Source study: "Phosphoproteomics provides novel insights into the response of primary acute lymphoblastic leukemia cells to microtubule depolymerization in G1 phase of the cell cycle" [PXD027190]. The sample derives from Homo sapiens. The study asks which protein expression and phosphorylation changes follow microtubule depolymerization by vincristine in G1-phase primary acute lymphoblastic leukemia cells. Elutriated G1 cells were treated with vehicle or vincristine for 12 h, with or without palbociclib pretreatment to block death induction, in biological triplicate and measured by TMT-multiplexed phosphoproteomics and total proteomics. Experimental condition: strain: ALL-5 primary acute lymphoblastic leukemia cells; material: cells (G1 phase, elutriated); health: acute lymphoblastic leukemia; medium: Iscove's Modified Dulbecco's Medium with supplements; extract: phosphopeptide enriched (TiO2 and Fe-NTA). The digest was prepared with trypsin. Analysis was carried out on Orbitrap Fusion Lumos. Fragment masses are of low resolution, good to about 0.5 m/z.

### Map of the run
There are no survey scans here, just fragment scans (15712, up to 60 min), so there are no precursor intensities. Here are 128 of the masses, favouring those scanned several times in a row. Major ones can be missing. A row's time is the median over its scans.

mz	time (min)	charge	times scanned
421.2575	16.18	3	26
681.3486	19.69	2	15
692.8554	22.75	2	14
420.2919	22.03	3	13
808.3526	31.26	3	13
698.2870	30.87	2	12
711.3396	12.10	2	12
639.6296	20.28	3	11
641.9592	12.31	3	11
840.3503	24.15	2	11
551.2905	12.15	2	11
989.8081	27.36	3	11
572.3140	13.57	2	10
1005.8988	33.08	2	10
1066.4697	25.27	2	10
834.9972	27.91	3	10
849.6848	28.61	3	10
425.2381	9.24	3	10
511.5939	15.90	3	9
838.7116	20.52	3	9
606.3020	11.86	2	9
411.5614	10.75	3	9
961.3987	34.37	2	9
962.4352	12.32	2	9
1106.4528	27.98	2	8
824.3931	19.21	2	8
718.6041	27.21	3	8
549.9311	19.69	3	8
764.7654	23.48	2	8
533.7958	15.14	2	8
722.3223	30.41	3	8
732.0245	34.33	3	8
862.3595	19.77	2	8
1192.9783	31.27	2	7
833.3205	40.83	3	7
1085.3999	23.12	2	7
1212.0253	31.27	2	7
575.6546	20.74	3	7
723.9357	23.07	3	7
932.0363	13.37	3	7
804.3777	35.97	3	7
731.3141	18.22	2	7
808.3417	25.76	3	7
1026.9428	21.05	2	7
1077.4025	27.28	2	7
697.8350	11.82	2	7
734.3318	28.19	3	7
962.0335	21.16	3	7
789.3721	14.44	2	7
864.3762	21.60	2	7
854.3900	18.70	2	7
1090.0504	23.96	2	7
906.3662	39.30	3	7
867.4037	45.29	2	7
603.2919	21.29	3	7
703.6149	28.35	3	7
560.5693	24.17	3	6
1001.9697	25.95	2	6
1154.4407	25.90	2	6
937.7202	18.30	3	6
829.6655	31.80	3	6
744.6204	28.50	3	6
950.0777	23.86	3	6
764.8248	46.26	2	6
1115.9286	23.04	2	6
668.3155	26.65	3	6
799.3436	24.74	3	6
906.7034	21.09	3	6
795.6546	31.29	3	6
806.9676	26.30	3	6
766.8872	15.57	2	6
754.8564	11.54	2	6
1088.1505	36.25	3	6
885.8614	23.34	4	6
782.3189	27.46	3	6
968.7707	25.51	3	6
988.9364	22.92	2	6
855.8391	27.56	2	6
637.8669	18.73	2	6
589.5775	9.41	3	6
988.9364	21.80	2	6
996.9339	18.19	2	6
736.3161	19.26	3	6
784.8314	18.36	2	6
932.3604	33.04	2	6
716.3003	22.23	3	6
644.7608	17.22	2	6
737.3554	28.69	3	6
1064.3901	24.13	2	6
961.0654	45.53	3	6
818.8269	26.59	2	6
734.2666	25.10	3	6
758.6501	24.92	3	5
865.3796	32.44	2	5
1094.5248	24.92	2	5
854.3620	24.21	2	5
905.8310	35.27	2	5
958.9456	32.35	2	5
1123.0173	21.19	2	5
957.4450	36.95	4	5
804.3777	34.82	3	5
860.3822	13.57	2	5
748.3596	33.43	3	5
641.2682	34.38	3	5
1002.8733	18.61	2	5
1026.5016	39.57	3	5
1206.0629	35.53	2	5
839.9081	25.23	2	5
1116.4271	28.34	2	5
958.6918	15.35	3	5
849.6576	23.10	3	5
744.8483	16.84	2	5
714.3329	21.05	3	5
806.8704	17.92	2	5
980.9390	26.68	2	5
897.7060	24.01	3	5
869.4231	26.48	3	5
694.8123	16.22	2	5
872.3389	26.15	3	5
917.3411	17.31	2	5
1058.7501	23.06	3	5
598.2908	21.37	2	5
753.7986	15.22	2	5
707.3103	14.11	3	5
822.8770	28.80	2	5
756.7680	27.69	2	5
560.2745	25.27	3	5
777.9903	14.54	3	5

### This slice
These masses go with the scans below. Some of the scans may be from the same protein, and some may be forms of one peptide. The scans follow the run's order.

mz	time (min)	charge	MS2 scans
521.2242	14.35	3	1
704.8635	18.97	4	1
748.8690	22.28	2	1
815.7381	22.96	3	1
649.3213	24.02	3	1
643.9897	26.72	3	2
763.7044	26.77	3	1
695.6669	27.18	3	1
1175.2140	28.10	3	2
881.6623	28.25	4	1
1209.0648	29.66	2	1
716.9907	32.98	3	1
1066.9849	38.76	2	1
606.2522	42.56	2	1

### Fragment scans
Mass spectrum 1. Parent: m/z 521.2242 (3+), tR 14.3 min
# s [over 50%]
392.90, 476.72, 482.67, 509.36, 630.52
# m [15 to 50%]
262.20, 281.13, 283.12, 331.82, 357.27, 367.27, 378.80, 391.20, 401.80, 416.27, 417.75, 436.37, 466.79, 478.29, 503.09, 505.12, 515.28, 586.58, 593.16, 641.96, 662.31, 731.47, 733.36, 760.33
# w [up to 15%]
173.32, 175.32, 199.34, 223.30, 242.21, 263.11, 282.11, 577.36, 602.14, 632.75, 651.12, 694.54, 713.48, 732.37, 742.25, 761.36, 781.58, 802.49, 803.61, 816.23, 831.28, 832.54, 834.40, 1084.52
Proposed peptide: [TMT6plex]-VDGETAS[Phospho]DSESR
Assignment confidence: 98%
Annotated peaks: y1 (175.32) | y2 (262.20) | y6-H3PO4++ (331.82) | y7-H3PO4++ (367.27) | y3 (391.20) | b6-H2O++ (392.90) | b6++ (401.80) | y7++ or a2 (416.27) | y8-H3PO4++ (417.75) | b7-H3PO4++ (436.37) | y8++ (466.79) | y4 (478.29) | p-H2O+++ (515.28) | b9-H2O++ (577.36) | b9++ (586.58) | y5 (593.16) | b10-H3PO4++ (602.14) | b4 (630.52) | b10-H2O++ (641.96) | b10++ (651.12) | y6-H3PO4 (662.31) | b11++ (694.54) | b5-H2O (713.48) | b5 (731.47) | b5 isotope (732.37) | y7-H3PO4 (733.36) | y6-H2O (742.25) | y6 (760.33) | y6 isotope (761.36) | b6 (802.49) | b6 isotope (803.61) | y7 (831.28) | y8-H3PO4 (834.40) | b8 (1084.52)

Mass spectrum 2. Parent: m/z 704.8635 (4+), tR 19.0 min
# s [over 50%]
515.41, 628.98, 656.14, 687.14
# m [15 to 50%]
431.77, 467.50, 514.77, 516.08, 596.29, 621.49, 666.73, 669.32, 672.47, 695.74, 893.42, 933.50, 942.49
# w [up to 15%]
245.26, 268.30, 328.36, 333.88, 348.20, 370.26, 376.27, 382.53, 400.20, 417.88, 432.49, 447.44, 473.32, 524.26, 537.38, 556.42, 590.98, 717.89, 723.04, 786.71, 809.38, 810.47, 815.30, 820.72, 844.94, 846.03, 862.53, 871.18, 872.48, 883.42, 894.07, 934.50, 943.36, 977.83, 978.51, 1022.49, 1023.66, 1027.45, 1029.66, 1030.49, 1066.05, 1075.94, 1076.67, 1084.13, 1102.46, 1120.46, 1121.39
Proposed peptide: [TMT6plex]-VAHEPVAPPEDK[TMT6plex]ESES[Phospho]EAK[TMT6plex]
Assignment confidence: 75%
Also possible: [TMT6plex]-VAHEPVAPPEDK[TMT6plex]ES[Phospho]ESEAK[TMT6plex] - 25%
Annotated peaks, assuming the first: b4++ (333.88) | y1 (376.27) | b5++ (382.53) | b2 (400.20) | b6++ (431.77) | y2 (447.44) | b7++ (467.50) | b8++ (516.08) | b3 (537.38) | y11+++ or y12-H3PO4+++ (596.29) | b10++ or y12+++ (628.98) | y15+++ (717.89) | y11-H3PO4++ (844.94) | b6 (862.53) | y5 (872.48) | y11++ (894.07) | b7 (933.50) | b7 isotope (934.50) | y12++ or y6-NH3 (942.49) | y15++ (1075.94)

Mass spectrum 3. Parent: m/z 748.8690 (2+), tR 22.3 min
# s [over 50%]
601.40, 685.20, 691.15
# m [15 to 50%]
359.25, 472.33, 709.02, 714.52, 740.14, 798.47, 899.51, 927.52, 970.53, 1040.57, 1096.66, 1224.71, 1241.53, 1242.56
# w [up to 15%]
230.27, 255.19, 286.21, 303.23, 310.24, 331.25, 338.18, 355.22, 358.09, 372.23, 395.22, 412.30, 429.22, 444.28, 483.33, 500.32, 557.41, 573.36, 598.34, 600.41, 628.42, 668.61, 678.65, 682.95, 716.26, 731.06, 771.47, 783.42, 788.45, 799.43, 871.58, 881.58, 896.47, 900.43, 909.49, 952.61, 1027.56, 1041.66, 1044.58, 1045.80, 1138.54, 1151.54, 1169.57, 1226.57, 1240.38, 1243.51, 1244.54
Proposed peptide: [TMT6plex]-ELEIGQAGS[Phospho]QR
Assignment confidence: 99%
Annotated peaks: y2-NH3 (286.21) | y2 (303.23) | a1 (331.25) | b1 (359.25) | y3-H3PO4 (372.23) | y4-H3PO4 (429.22) | a2 (444.28) | b2 (472.33) | y5-H3PO4 (500.32) | a3 (573.36) | y5 (598.34) | b3 (601.40) | y6-H3PO4 (628.42) | b4 (714.52) | p-H2O++ (740.14) | b5 (771.47) | y7 (783.42) | y8-H3PO4 (798.47) | y8-H3PO4 isotope (799.43) | a6 (871.58) | b6-H2O (881.58) | y8 (896.47) | b6 (899.51) | b6 isotope (900.43) | y9-H3PO4 (927.52) | b7-H2O (952.61) | b7 (970.53) | b8 (1027.56) | y10-H3PO4 (1040.57) | y10-H3PO4 isotope (1041.66) | b9-H3PO4 (1096.66) | y10 (1138.54) | b10-H3PO4 (1224.71)

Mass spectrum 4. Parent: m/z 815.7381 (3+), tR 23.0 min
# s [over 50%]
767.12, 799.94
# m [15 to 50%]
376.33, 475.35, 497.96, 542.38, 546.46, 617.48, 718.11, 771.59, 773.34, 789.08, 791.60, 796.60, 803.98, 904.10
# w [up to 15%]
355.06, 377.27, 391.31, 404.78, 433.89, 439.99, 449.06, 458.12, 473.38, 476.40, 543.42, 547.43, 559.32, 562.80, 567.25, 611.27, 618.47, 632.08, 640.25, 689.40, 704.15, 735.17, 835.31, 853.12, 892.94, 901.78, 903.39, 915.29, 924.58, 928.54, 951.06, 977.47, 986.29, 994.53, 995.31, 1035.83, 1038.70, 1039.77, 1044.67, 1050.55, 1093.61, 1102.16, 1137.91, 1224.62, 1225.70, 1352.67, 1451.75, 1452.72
Proposed peptide: [TMT6plex]-RSS[Phospho]PAADVQGENFC[Carbamidomethyl]AAVK[TMT6plex]
Assignment confidence: 90%
Also possible: [TMT6plex]-RS[Phospho]SPAADVQGENFC[Carbamidomethyl]AAVK[TMT6plex] - 10%
Annotated peaks, assuming the first: y1 (376.33) | y1 isotope (377.27) | b6-H3PO4++ (391.31) | b5++ (404.78) | b7-H3PO4++ (449.06) | b2 (473.38) | y2 (475.35) | y2 isotope (476.40) | b7++ (497.96) | b3-H3PO4 (542.38) | b3-H3PO4 isotope (543.42) | y3 (546.46) | b9-H3PO4++ (562.80) | b9++ (611.27) | y4 (617.48) | y4 isotope (618.47) | b3 (640.25) | b11++ (704.15) | b13++ (835.31) | b15-H3PO4++ (901.78) | y15++ (903.39) | b14++ (915.29) | y6 (924.58) | b7 (994.53) | b17++ (1035.83) | y7 (1038.70) | y7 isotope (1039.77) | b8 (1093.61) | y9 (1224.62) | y9 isotope (1225.70) | y10 (1352.67) | y11 (1451.75)

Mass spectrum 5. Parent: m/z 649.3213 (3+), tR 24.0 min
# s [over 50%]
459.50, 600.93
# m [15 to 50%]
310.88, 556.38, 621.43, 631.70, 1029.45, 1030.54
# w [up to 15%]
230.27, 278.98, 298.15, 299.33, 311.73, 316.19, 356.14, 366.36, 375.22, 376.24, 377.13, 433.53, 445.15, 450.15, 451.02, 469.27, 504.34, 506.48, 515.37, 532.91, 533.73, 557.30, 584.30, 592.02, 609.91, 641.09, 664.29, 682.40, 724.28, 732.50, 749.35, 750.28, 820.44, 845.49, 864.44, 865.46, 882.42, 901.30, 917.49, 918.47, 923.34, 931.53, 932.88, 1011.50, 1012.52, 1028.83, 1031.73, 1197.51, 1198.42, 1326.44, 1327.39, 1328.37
Proposed peptide: [TMT6plex]-NS[Phospho]VNGTFPAEPM[Oxidation]K[TMT6plex]
Assignment confidence: 99%
Annotated peaks: y3++ (310.88) | a1 (316.19) | y4++ (375.22) | y1 (376.24) | y1 isotope (377.13) | y6++ (459.50) | b7-H2O++ (506.48) | y7++ (532.91) | b4 (724.28) | y4 (749.35) | y4 isotope (750.28) | y5 (820.44) | b6-H2O (864.44) | b6-H2O isotope (865.46) | b6 (882.42) | y6 (917.49) | b7-H3PO4 (931.53) | b7-H2O (1011.50) | b7-H2O isotope (1012.52) | b7 (1029.45) | b7 isotope (1030.54) | b9 (1197.51) | b9 isotope (1198.42) | b10 (1326.44)

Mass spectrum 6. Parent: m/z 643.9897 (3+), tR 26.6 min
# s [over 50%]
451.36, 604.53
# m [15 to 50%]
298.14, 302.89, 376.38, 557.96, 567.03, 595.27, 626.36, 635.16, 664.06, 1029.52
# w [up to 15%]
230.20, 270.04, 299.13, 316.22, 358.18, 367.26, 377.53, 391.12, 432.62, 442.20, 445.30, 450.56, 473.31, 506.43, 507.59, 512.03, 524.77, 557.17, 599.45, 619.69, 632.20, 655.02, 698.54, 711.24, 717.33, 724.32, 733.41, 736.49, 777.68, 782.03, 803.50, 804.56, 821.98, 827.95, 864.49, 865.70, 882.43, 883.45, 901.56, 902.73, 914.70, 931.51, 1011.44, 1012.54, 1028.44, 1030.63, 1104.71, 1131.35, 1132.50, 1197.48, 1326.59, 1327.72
Relative to scan 5, this peptide measures about 15.99 Da lighter. The peaks in common include scan 5's b4, b6, b7, b10 and y1. Moved by the same mass, divided by the ion's charge: that scan's y3++ to 302.89, y4 to 733.41, y4++ to 367.26, y5 to 804.56, y6 to 901.56.
Proposed peptide: [TMT6plex]-NS[Phospho]VNGTFPAEPMK[TMT6plex]
Assignment confidence: 99%
Annotated peaks: y3++ (302.89) | a1 (316.22) | y4++ (367.26) | y1 (376.38) | y1 isotope (377.53) | y6++ (451.36) | b7-H2O++ (506.43) | y7++ (524.77) | y9-H2O++ or y9-NH3++ (595.27) | b9++ (599.45) | y3 (604.53) | b4-H3PO4 (626.36) | b10-H2O++ (655.02) | b10++ (664.06) | b4 (724.32) | y4 (733.41) | y5 (804.56) | b6-H2O (864.49) | b6 (882.43) | b6 isotope (883.45) | y6 (901.56) | y6 isotope (902.73) | b7-H3PO4 (931.51) | b7-H2O (1011.44) | b7 (1029.52) | b7 isotope (1030.63) | b10 (1326.59) | b10 isotope (1327.72)

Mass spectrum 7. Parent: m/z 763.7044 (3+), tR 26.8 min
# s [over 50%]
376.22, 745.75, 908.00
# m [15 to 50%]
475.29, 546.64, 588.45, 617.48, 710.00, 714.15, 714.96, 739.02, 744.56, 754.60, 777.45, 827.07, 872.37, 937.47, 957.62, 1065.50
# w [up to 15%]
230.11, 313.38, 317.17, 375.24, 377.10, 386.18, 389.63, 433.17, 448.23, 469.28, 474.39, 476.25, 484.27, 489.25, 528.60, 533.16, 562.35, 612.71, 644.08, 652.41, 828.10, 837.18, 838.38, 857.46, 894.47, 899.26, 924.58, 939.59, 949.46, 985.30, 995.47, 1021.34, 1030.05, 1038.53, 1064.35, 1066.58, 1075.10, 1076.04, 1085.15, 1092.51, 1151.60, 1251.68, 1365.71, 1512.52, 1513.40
Against scan 4, this peptide measures about 156.10 Da lighter. Shared peaks include that scan's y1, y2, y3, y4, y6 and y7. Moved by the same mass, divided by the ion's charge: that scan's b2 to 317.17 (b1 here), b3 to 484.27 (b2 here), b7 to 838.38 (b6 here), b8 to 937.47 (b7 here), b9++ to 533.16 (b8++ here).
Proposed peptide: [TMT6plex]-SS[Phospho]PAADVQGENFC[Carbamidomethyl]AAVK[TMT6plex]
Assignment confidence: 98%
Annotated peaks: b1 (317.17) | y1 (376.22) | y1 isotope (377.10) | b2-H3PO4 (386.18) | y2 (475.29) | y2 isotope (476.25) | b2 (484.27) | b8++ (533.16) | y3 (546.64) | y9++ (612.71) | y4 (617.48) | b4 (652.41) | y5 (777.45) | b13++ (837.18) | b6 (838.38) | b14++ (872.37) | y15-H2O++ (894.47) | b15++ (908.00) | y6 (924.58) | b7 (937.47) | b16++ (957.62) | y7 (1038.53) | b8 (1065.50) | b8 isotope (1066.58) | b10 (1251.68) | b11 (1365.71)

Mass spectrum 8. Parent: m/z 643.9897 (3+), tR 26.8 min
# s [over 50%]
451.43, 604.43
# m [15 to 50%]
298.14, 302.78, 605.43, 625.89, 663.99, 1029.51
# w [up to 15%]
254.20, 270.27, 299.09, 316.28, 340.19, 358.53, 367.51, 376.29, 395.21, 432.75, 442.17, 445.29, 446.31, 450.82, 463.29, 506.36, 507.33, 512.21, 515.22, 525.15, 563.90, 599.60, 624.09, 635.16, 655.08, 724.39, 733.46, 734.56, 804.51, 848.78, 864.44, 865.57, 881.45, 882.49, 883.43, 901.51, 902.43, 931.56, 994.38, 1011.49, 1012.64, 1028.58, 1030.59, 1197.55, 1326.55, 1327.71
Same precursor as scan 6 and at about the same time. Shared peaks include that scan's y1, y3, y3++, y4, y5, y6, y6++ and y7++.
Proposed peptide: [TMT6plex]-NS[Phospho]VNGTFPAEPMK[TMT6plex]
Assignment confidence: 99%
Annotated peaks: y3++ (302.78) | a1 (316.28) | y1 (376.29) | b6-H2O++ (432.75) | y6++ (451.43) | b7-H2O++ (506.36) | y2 (507.33) | b3-H3PO4 (512.21) | y7++ (525.15) | b8++ (563.90) | b9++ (599.60) | y3 (604.43) | y3 isotope (605.43) | b10-H2O++ (655.08) | b10++ (663.99) | b4 (724.39) | y4 (733.46) | y4 isotope (734.56) | y5 (804.51) | b6-H2O (864.44) | b6-H2O isotope (865.57) | b6 (882.49) | b6 isotope (883.43) | y6 (901.51) | y6 isotope (902.43) | b7-H3PO4 (931.56) | b7-H2O (1011.49) | b7-H2O isotope (1012.64) | b8-H3PO4 (1028.58) | b7 (1029.51) | b9 (1197.55) | b10 (1326.55) | b10 isotope (1327.71)

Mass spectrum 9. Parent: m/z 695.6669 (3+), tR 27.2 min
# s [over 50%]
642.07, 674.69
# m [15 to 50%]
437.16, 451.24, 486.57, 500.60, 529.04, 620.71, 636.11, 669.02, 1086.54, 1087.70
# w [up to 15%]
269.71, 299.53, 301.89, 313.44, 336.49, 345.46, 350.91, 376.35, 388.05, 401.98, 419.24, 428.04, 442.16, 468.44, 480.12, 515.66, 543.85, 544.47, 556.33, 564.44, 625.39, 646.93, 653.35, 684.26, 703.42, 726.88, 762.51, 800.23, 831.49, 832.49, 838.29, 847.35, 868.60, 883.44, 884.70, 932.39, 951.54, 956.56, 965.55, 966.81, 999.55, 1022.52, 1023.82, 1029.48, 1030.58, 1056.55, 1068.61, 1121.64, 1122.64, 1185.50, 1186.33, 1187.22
Proposed peptide: [TMT6plex]-RM[Oxidation]S[Phospho]SLVGPTQSFFM[Oxidation]R
Assignment confidence: 70%
Also possible: [TMT6plex]-RM[Oxidation]SS[Phospho]LVGPTQSFFM[Oxidation]R - 30%
Annotated peaks, assuming the first: b3-H3PO4++ (301.89) | b4-H3PO4++ (345.46) | b5-H3PO4++ (401.98) | b7-H3PO4++ (480.12) | b6++ (500.60) | b7++ (529.04) | y9++ (543.85) | y12-H2O++ (684.26) | y5 (703.42) | y6 (831.49) | y6 isotope (832.49) | y7 (932.39) | b6 (999.55) | y8 (1029.48) | y8 isotope (1030.58) | b7 (1056.55) | y9 (1086.54) | y9 isotope (1087.70) | y10 (1185.50) | y10 isotope (1186.33)

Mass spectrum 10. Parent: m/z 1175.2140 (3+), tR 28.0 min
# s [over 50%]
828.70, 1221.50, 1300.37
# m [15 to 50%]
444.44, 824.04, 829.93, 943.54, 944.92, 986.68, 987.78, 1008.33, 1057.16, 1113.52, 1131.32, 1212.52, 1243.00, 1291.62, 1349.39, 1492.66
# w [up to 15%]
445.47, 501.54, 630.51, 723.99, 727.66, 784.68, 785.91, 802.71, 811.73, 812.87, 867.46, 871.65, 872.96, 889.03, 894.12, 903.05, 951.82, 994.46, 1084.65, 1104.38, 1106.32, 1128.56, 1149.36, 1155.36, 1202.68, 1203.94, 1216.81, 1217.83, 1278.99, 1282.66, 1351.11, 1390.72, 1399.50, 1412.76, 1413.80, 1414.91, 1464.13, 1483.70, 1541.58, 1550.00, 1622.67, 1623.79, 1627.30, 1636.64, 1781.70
Proposed peptide: [TMT6plex]-VDGETASDSESRAESAPLPVS[Phospho]ADDTPEVLNR
Assignment confidence: 40%
Also possible: [TMT6plex]-VDGETASDSESRAES[Phospho]APLPVSADDTPEVLNR - 15%; [TMT6plex]-VDGETASDS[Phospho]ESRAESAPLPVSADDTPEVLNR - 10%; [TMT6plex]-VDGETAS[Phospho]DSESRAESAPLPVSADDTPEVLNR - 10%
Annotated peaks, assuming the first: b2 (444.44) | b2 isotope (445.47) | y4 or b3 (501.54) | y5 or b4 (630.51) | y6 (727.66) | y7 (828.70) | b7-H2O (871.65) | y8 (943.54) | y18-H2O++ or b8-H2O (986.68) | b21-H3PO4++ (1149.36) | b10-H2O (1202.68) | b25++ (1399.50) | y13 (1492.66)

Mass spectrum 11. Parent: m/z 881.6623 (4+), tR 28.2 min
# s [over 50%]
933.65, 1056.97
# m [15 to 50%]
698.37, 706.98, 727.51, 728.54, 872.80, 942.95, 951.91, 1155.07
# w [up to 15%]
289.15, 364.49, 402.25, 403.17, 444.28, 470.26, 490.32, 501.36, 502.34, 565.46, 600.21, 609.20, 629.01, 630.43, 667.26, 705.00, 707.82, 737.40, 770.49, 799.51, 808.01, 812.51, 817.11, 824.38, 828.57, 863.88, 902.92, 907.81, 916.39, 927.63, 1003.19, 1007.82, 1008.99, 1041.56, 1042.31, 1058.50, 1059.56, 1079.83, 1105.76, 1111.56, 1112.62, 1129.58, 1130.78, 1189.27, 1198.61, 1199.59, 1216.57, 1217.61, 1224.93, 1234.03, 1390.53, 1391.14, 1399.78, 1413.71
Proposed peptide: [TMT6plex]-VDGETAS[Phospho]DSESRAESAPLPVSADDTPEVLNR
Assignment confidence: 30%
Also possible: [TMT6plex]-VDGETASDS[Phospho]ESRAESAPLPVSADDTPEVLNR - 20%; [TMT6plex]-VDGETASDSES[Phospho]RAESAPLPVSADDTPEVLNR - 20%; [TMT6plex]-VDGETASDSESRAES[Phospho]APLPVSADDTPEVLNR - 15%
Annotated peaks, assuming the first: y2 (289.15) | y3 (402.25) | y3 isotope (403.17) | b2 (444.28) | y13++ (706.98) | y6 (727.51) | y6 isotope (728.54) | y7 (828.57) | b14++ (872.80) | b18-H3PO4++ (1007.82) | y9-NH3 (1041.56) | b18++ (1056.97) | y9 (1058.50) | y9 isotope (1059.56) | b20-H3PO4++ (1105.76) | y10-H2O (1111.56) | y10-H2O isotope (1112.62) | y10 (1129.58) | y11 (1216.57)

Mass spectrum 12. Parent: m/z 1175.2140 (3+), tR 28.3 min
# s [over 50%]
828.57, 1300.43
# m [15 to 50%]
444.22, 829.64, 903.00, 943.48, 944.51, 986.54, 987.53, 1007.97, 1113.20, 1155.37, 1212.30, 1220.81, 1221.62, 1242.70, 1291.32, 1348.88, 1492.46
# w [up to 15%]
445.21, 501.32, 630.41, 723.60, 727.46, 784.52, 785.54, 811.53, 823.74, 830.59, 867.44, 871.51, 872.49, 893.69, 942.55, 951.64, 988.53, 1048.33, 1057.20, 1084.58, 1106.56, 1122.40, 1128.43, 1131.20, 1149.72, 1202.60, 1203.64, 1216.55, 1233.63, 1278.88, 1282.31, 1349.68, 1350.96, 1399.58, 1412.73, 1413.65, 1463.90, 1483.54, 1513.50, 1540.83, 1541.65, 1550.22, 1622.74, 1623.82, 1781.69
Proposed peptide: [TMT6plex]-VDGETAS[Phospho]DSESRAESAPLPVSADDTPEVLNR
Assignment confidence: 40%
Also possible: [TMT6plex]-VDGETASDS[Phospho]ESRAESAPLPVSADDTPEVLNR - 20%; [TMT6plex]-VDGETASDSES[Phospho]RAESAPLPVSADDTPEVLNR - 20%; [TMT6plex]-VDGET[Phospho]ASDSESRAESAPLPVSADDTPEVLNR - 15%
Annotated peaks, assuming the first: b2 (444.22) | b2 isotope (445.21) | y4 or b3 (501.32) | y5 or b4 (630.41) | b12-H3PO4++ (723.60) | y6 (727.46) | b6-H2O (784.52) | b6-H2O isotope (785.54) | b14-H3PO4++ (823.74) | y7 (828.57) | y7 isotope (829.64) | b7-H3PO4 (871.51) | b16-H2O++ (942.55) | y8 (943.48) | y8 isotope (944.51) | b16++ (951.64) | b8-H3PO4 (986.54) | b8-H3PO4 isotope (987.53) | b18-H3PO4++ (1007.97) | b8 (1084.58) | b10-H3PO4 (1202.60) | b10-H3PO4 isotope (1203.64) | y11 (1216.55) | y23++ (1220.81) | b22++ (1233.63) | b23++ (1291.32) | b10 (1300.43) | b24++ (1348.88) | b25++ (1399.58) | y13 (1412.73) | y29++ (1540.83) | y15 (1622.74)

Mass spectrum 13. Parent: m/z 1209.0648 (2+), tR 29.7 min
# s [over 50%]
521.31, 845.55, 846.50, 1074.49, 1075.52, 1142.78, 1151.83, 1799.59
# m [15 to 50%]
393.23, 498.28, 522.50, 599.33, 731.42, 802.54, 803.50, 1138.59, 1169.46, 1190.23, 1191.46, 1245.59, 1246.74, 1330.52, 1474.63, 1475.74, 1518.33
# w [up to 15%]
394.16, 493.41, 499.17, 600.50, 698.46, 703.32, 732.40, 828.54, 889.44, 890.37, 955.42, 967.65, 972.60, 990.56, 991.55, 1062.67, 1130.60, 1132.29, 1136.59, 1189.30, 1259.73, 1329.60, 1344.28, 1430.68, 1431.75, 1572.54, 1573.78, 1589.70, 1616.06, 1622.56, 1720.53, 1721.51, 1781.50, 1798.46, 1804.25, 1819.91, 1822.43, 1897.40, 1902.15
Proposed peptide: [TMT6plex]-YQPLASTAS[Phospho]DNDFVTPEPR
Assignment confidence: 90%
Also possible: [TMT6plex]-YQPLAST[Phospho]ASDNDFVTPEPR - 5%
Annotated peaks, assuming the first: b1 (393.23) | b1 isotope (394.16) | a2 (493.41) | y4 (498.28) | y4 isotope (499.17) | b2 (521.31) | b2 isotope (522.50) | y5 (599.33) | y5 isotope (600.50) | y6 (698.46) | a4 (703.32) | b4 (731.42) | b4 isotope (732.40) | b5 (802.54) | b5 isotope (803.50) | y7-NH3 (828.54) | y7 (845.55) | y7 isotope (846.50) | b6 (889.44) | b7-H2O (972.60) | b7 (990.56) | b7 isotope (991.55) | y9 (1074.49) | b9-H3PO4 (1130.60) | b10-H3PO4 (1245.59) | y12-H3PO4 (1329.60) | y13-H3PO4 (1430.68) | y13-H3PO4 isotope (1431.75) | b12-H3PO4 (1474.63)

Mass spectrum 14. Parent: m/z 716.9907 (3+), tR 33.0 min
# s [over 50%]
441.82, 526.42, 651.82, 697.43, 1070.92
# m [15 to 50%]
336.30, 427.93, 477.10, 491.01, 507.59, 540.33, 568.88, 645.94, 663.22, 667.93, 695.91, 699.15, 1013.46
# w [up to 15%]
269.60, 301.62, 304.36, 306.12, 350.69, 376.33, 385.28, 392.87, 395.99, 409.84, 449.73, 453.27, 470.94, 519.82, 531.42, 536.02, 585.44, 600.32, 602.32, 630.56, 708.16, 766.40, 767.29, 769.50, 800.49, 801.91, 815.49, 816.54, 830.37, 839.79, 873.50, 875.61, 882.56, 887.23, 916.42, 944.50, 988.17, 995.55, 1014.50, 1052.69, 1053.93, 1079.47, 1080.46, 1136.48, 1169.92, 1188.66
Proposed peptide: [TMT6plex]-RM[Oxidation]S[Phospho]S[Phospho]LVGPTQSFFMR
Assignment confidence: 99%
Annotated peaks: b4-H3PO4++ (385.28) | b5-H3PO4++ (441.82) | y3 (453.27) | b5++ (491.01) | y8++ (507.59) | b7-H3PO4++ (519.82) | y9++ (536.02) | b6++ (540.33) | y10++ (585.44) | y4 (600.32) | b9++ (667.93) | b4-H3PO4 (769.50) | y6 (815.49) | y6 isotope (816.54) | y7 (916.42) | b14++ (988.17) | y8 (1013.46) | y8 isotope (1014.50) | y9 (1070.92) | b6 (1079.47) | b6 isotope (1080.46) | b7 (1136.48) | y10 (1169.92)

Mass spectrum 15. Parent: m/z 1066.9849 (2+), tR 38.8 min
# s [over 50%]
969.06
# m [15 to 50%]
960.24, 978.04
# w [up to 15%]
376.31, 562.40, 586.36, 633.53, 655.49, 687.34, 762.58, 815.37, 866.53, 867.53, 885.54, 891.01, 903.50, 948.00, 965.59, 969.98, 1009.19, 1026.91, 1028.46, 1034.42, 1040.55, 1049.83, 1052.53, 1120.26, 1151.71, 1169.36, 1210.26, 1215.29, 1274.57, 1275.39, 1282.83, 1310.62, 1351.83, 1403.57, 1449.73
Proposed peptide: [TMT6plex]-RMS[Phospho]S[Phospho]LVGPTQSFFMR
Assignment confidence: 45%
Also possible: [TMT6plex]-RMS[Phospho]SLVGPT[Phospho]QSFFMR - 35%; [TMT6plex]-RMS[Phospho]SLVGPTQS[Phospho]FFMR - 5%
Annotated peaks, assuming the first: b3-H3PO4 (586.36) | y5 (687.34) | y6 (815.37) | b5-H3PO4 (866.53) | b5-H3PO4 isotope (867.53) | b6-H3PO4 (965.59) | y9-H2O (1052.53) | y10 (1169.36)

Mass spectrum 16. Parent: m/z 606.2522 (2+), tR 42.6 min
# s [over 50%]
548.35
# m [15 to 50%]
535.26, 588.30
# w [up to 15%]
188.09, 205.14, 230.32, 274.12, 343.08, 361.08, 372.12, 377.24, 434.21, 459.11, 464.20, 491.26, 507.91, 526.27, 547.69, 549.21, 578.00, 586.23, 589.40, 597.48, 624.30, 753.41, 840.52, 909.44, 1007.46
Proposed peptide: [TMT6plex]-GFGDFSS[Phospho]W
Assignment confidence: 98%
Annotated peaks: y1 (205.14) | y2-H3PO4 (274.12) | y3-H3PO4 (361.08) | y2 (372.12) | y3 (459.11) | b3 (491.26) | b4-H2O (588.30) | b4-H2O isotope (589.40) | p-H2O++ (597.48) | b5 (753.41) | b6 (840.52) | b7-H3PO4 (909.44) | b7 (1007.46)

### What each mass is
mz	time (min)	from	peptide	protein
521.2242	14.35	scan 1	[TMT6plex]-VDGETAS[Phospho]DSESR	CDS2
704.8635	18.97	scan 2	[TMT6plex]-VAHEPVAPPEDK[TMT6plex]ESES[Phospho]EAK[TMT6plex] (site uncertain)	CDS2
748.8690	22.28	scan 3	[TMT6plex]-ELEIGQAGS[Phospho]QR	NCAPD2
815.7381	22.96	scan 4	[TMT6plex]-RSS[Phospho]PAADVQGENFC[Carbamidomethyl]AAVK[TMT6plex] (site uncertain)	LILRB4
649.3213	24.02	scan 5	[TMT6plex]-NS[Phospho]VNGTFPAEPM[Oxidation]K[TMT6plex]	MS4A1
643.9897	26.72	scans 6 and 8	[TMT6plex]-NS[Phospho]VNGTFPAEPMK[TMT6plex]	MS4A1
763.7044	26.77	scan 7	[TMT6plex]-SS[Phospho]PAADVQGENFC[Carbamidomethyl]AAVK[TMT6plex]	LILRB4
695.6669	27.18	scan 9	[TMT6plex]-RM[Oxidation]S[Phospho]SLVGPTQSFFM[Oxidation]R (site uncertain)	MS4A1
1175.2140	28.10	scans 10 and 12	[TMT6plex]-VDGETASDSESRAESAPLPVS[Phospho]ADDTPEVLNR (only a guess)	CDS2, if the peptide is right
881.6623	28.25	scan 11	[TMT6plex]-VDGETAS[Phospho]DSESRAESAPLPVSADDTPEVLNR (site uncertain)	CDS2
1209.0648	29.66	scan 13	[TMT6plex]-YQPLASTAS[Phospho]DNDFVTPEPR (site uncertain)	NCAPD2
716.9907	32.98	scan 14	[TMT6plex]-RM[Oxidation]S[Phospho]S[Phospho]LVGPTQSFFMR	MS4A1
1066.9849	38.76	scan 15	[TMT6plex]-RMS[Phospho]S[Phospho]LVGPTQSFFMR (site uncertain)	MS4A1
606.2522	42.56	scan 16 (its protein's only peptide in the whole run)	[TMT6plex]-GFGDFSS[Phospho]W	PPIL2 (rests on one peptide)

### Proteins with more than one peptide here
- Scans 1, 2, 11 and 12: 3 peptides of Phosphatidate cytidylyltransferase 2 (CDS2, O95674). These scans cover residues 8-57 of its 445 residues. Scan 10 may belong here too.
- Scans 3 and 13: 2 peptides of Condensin complex subunit 1 (NCAPD2, Q15021). These scans cover residues 1302-1312 and 1325-1343 of its 1401 residues.
- Scans 4 and 7: 2 peptides of Leukocyte immunoglobulin-like receptor subfamily B member 4 (LILRB4, Q8NHJ6). These scans cover residues 317-334 of its 448 residues.
- Scans 5, 6, 8, 9, 14 and 15: 2 peptides of B-lymphocyte antigen CD20 (MS4A1, P11836). These scans cover residues 6-18 and 33-47 of its 297 residues.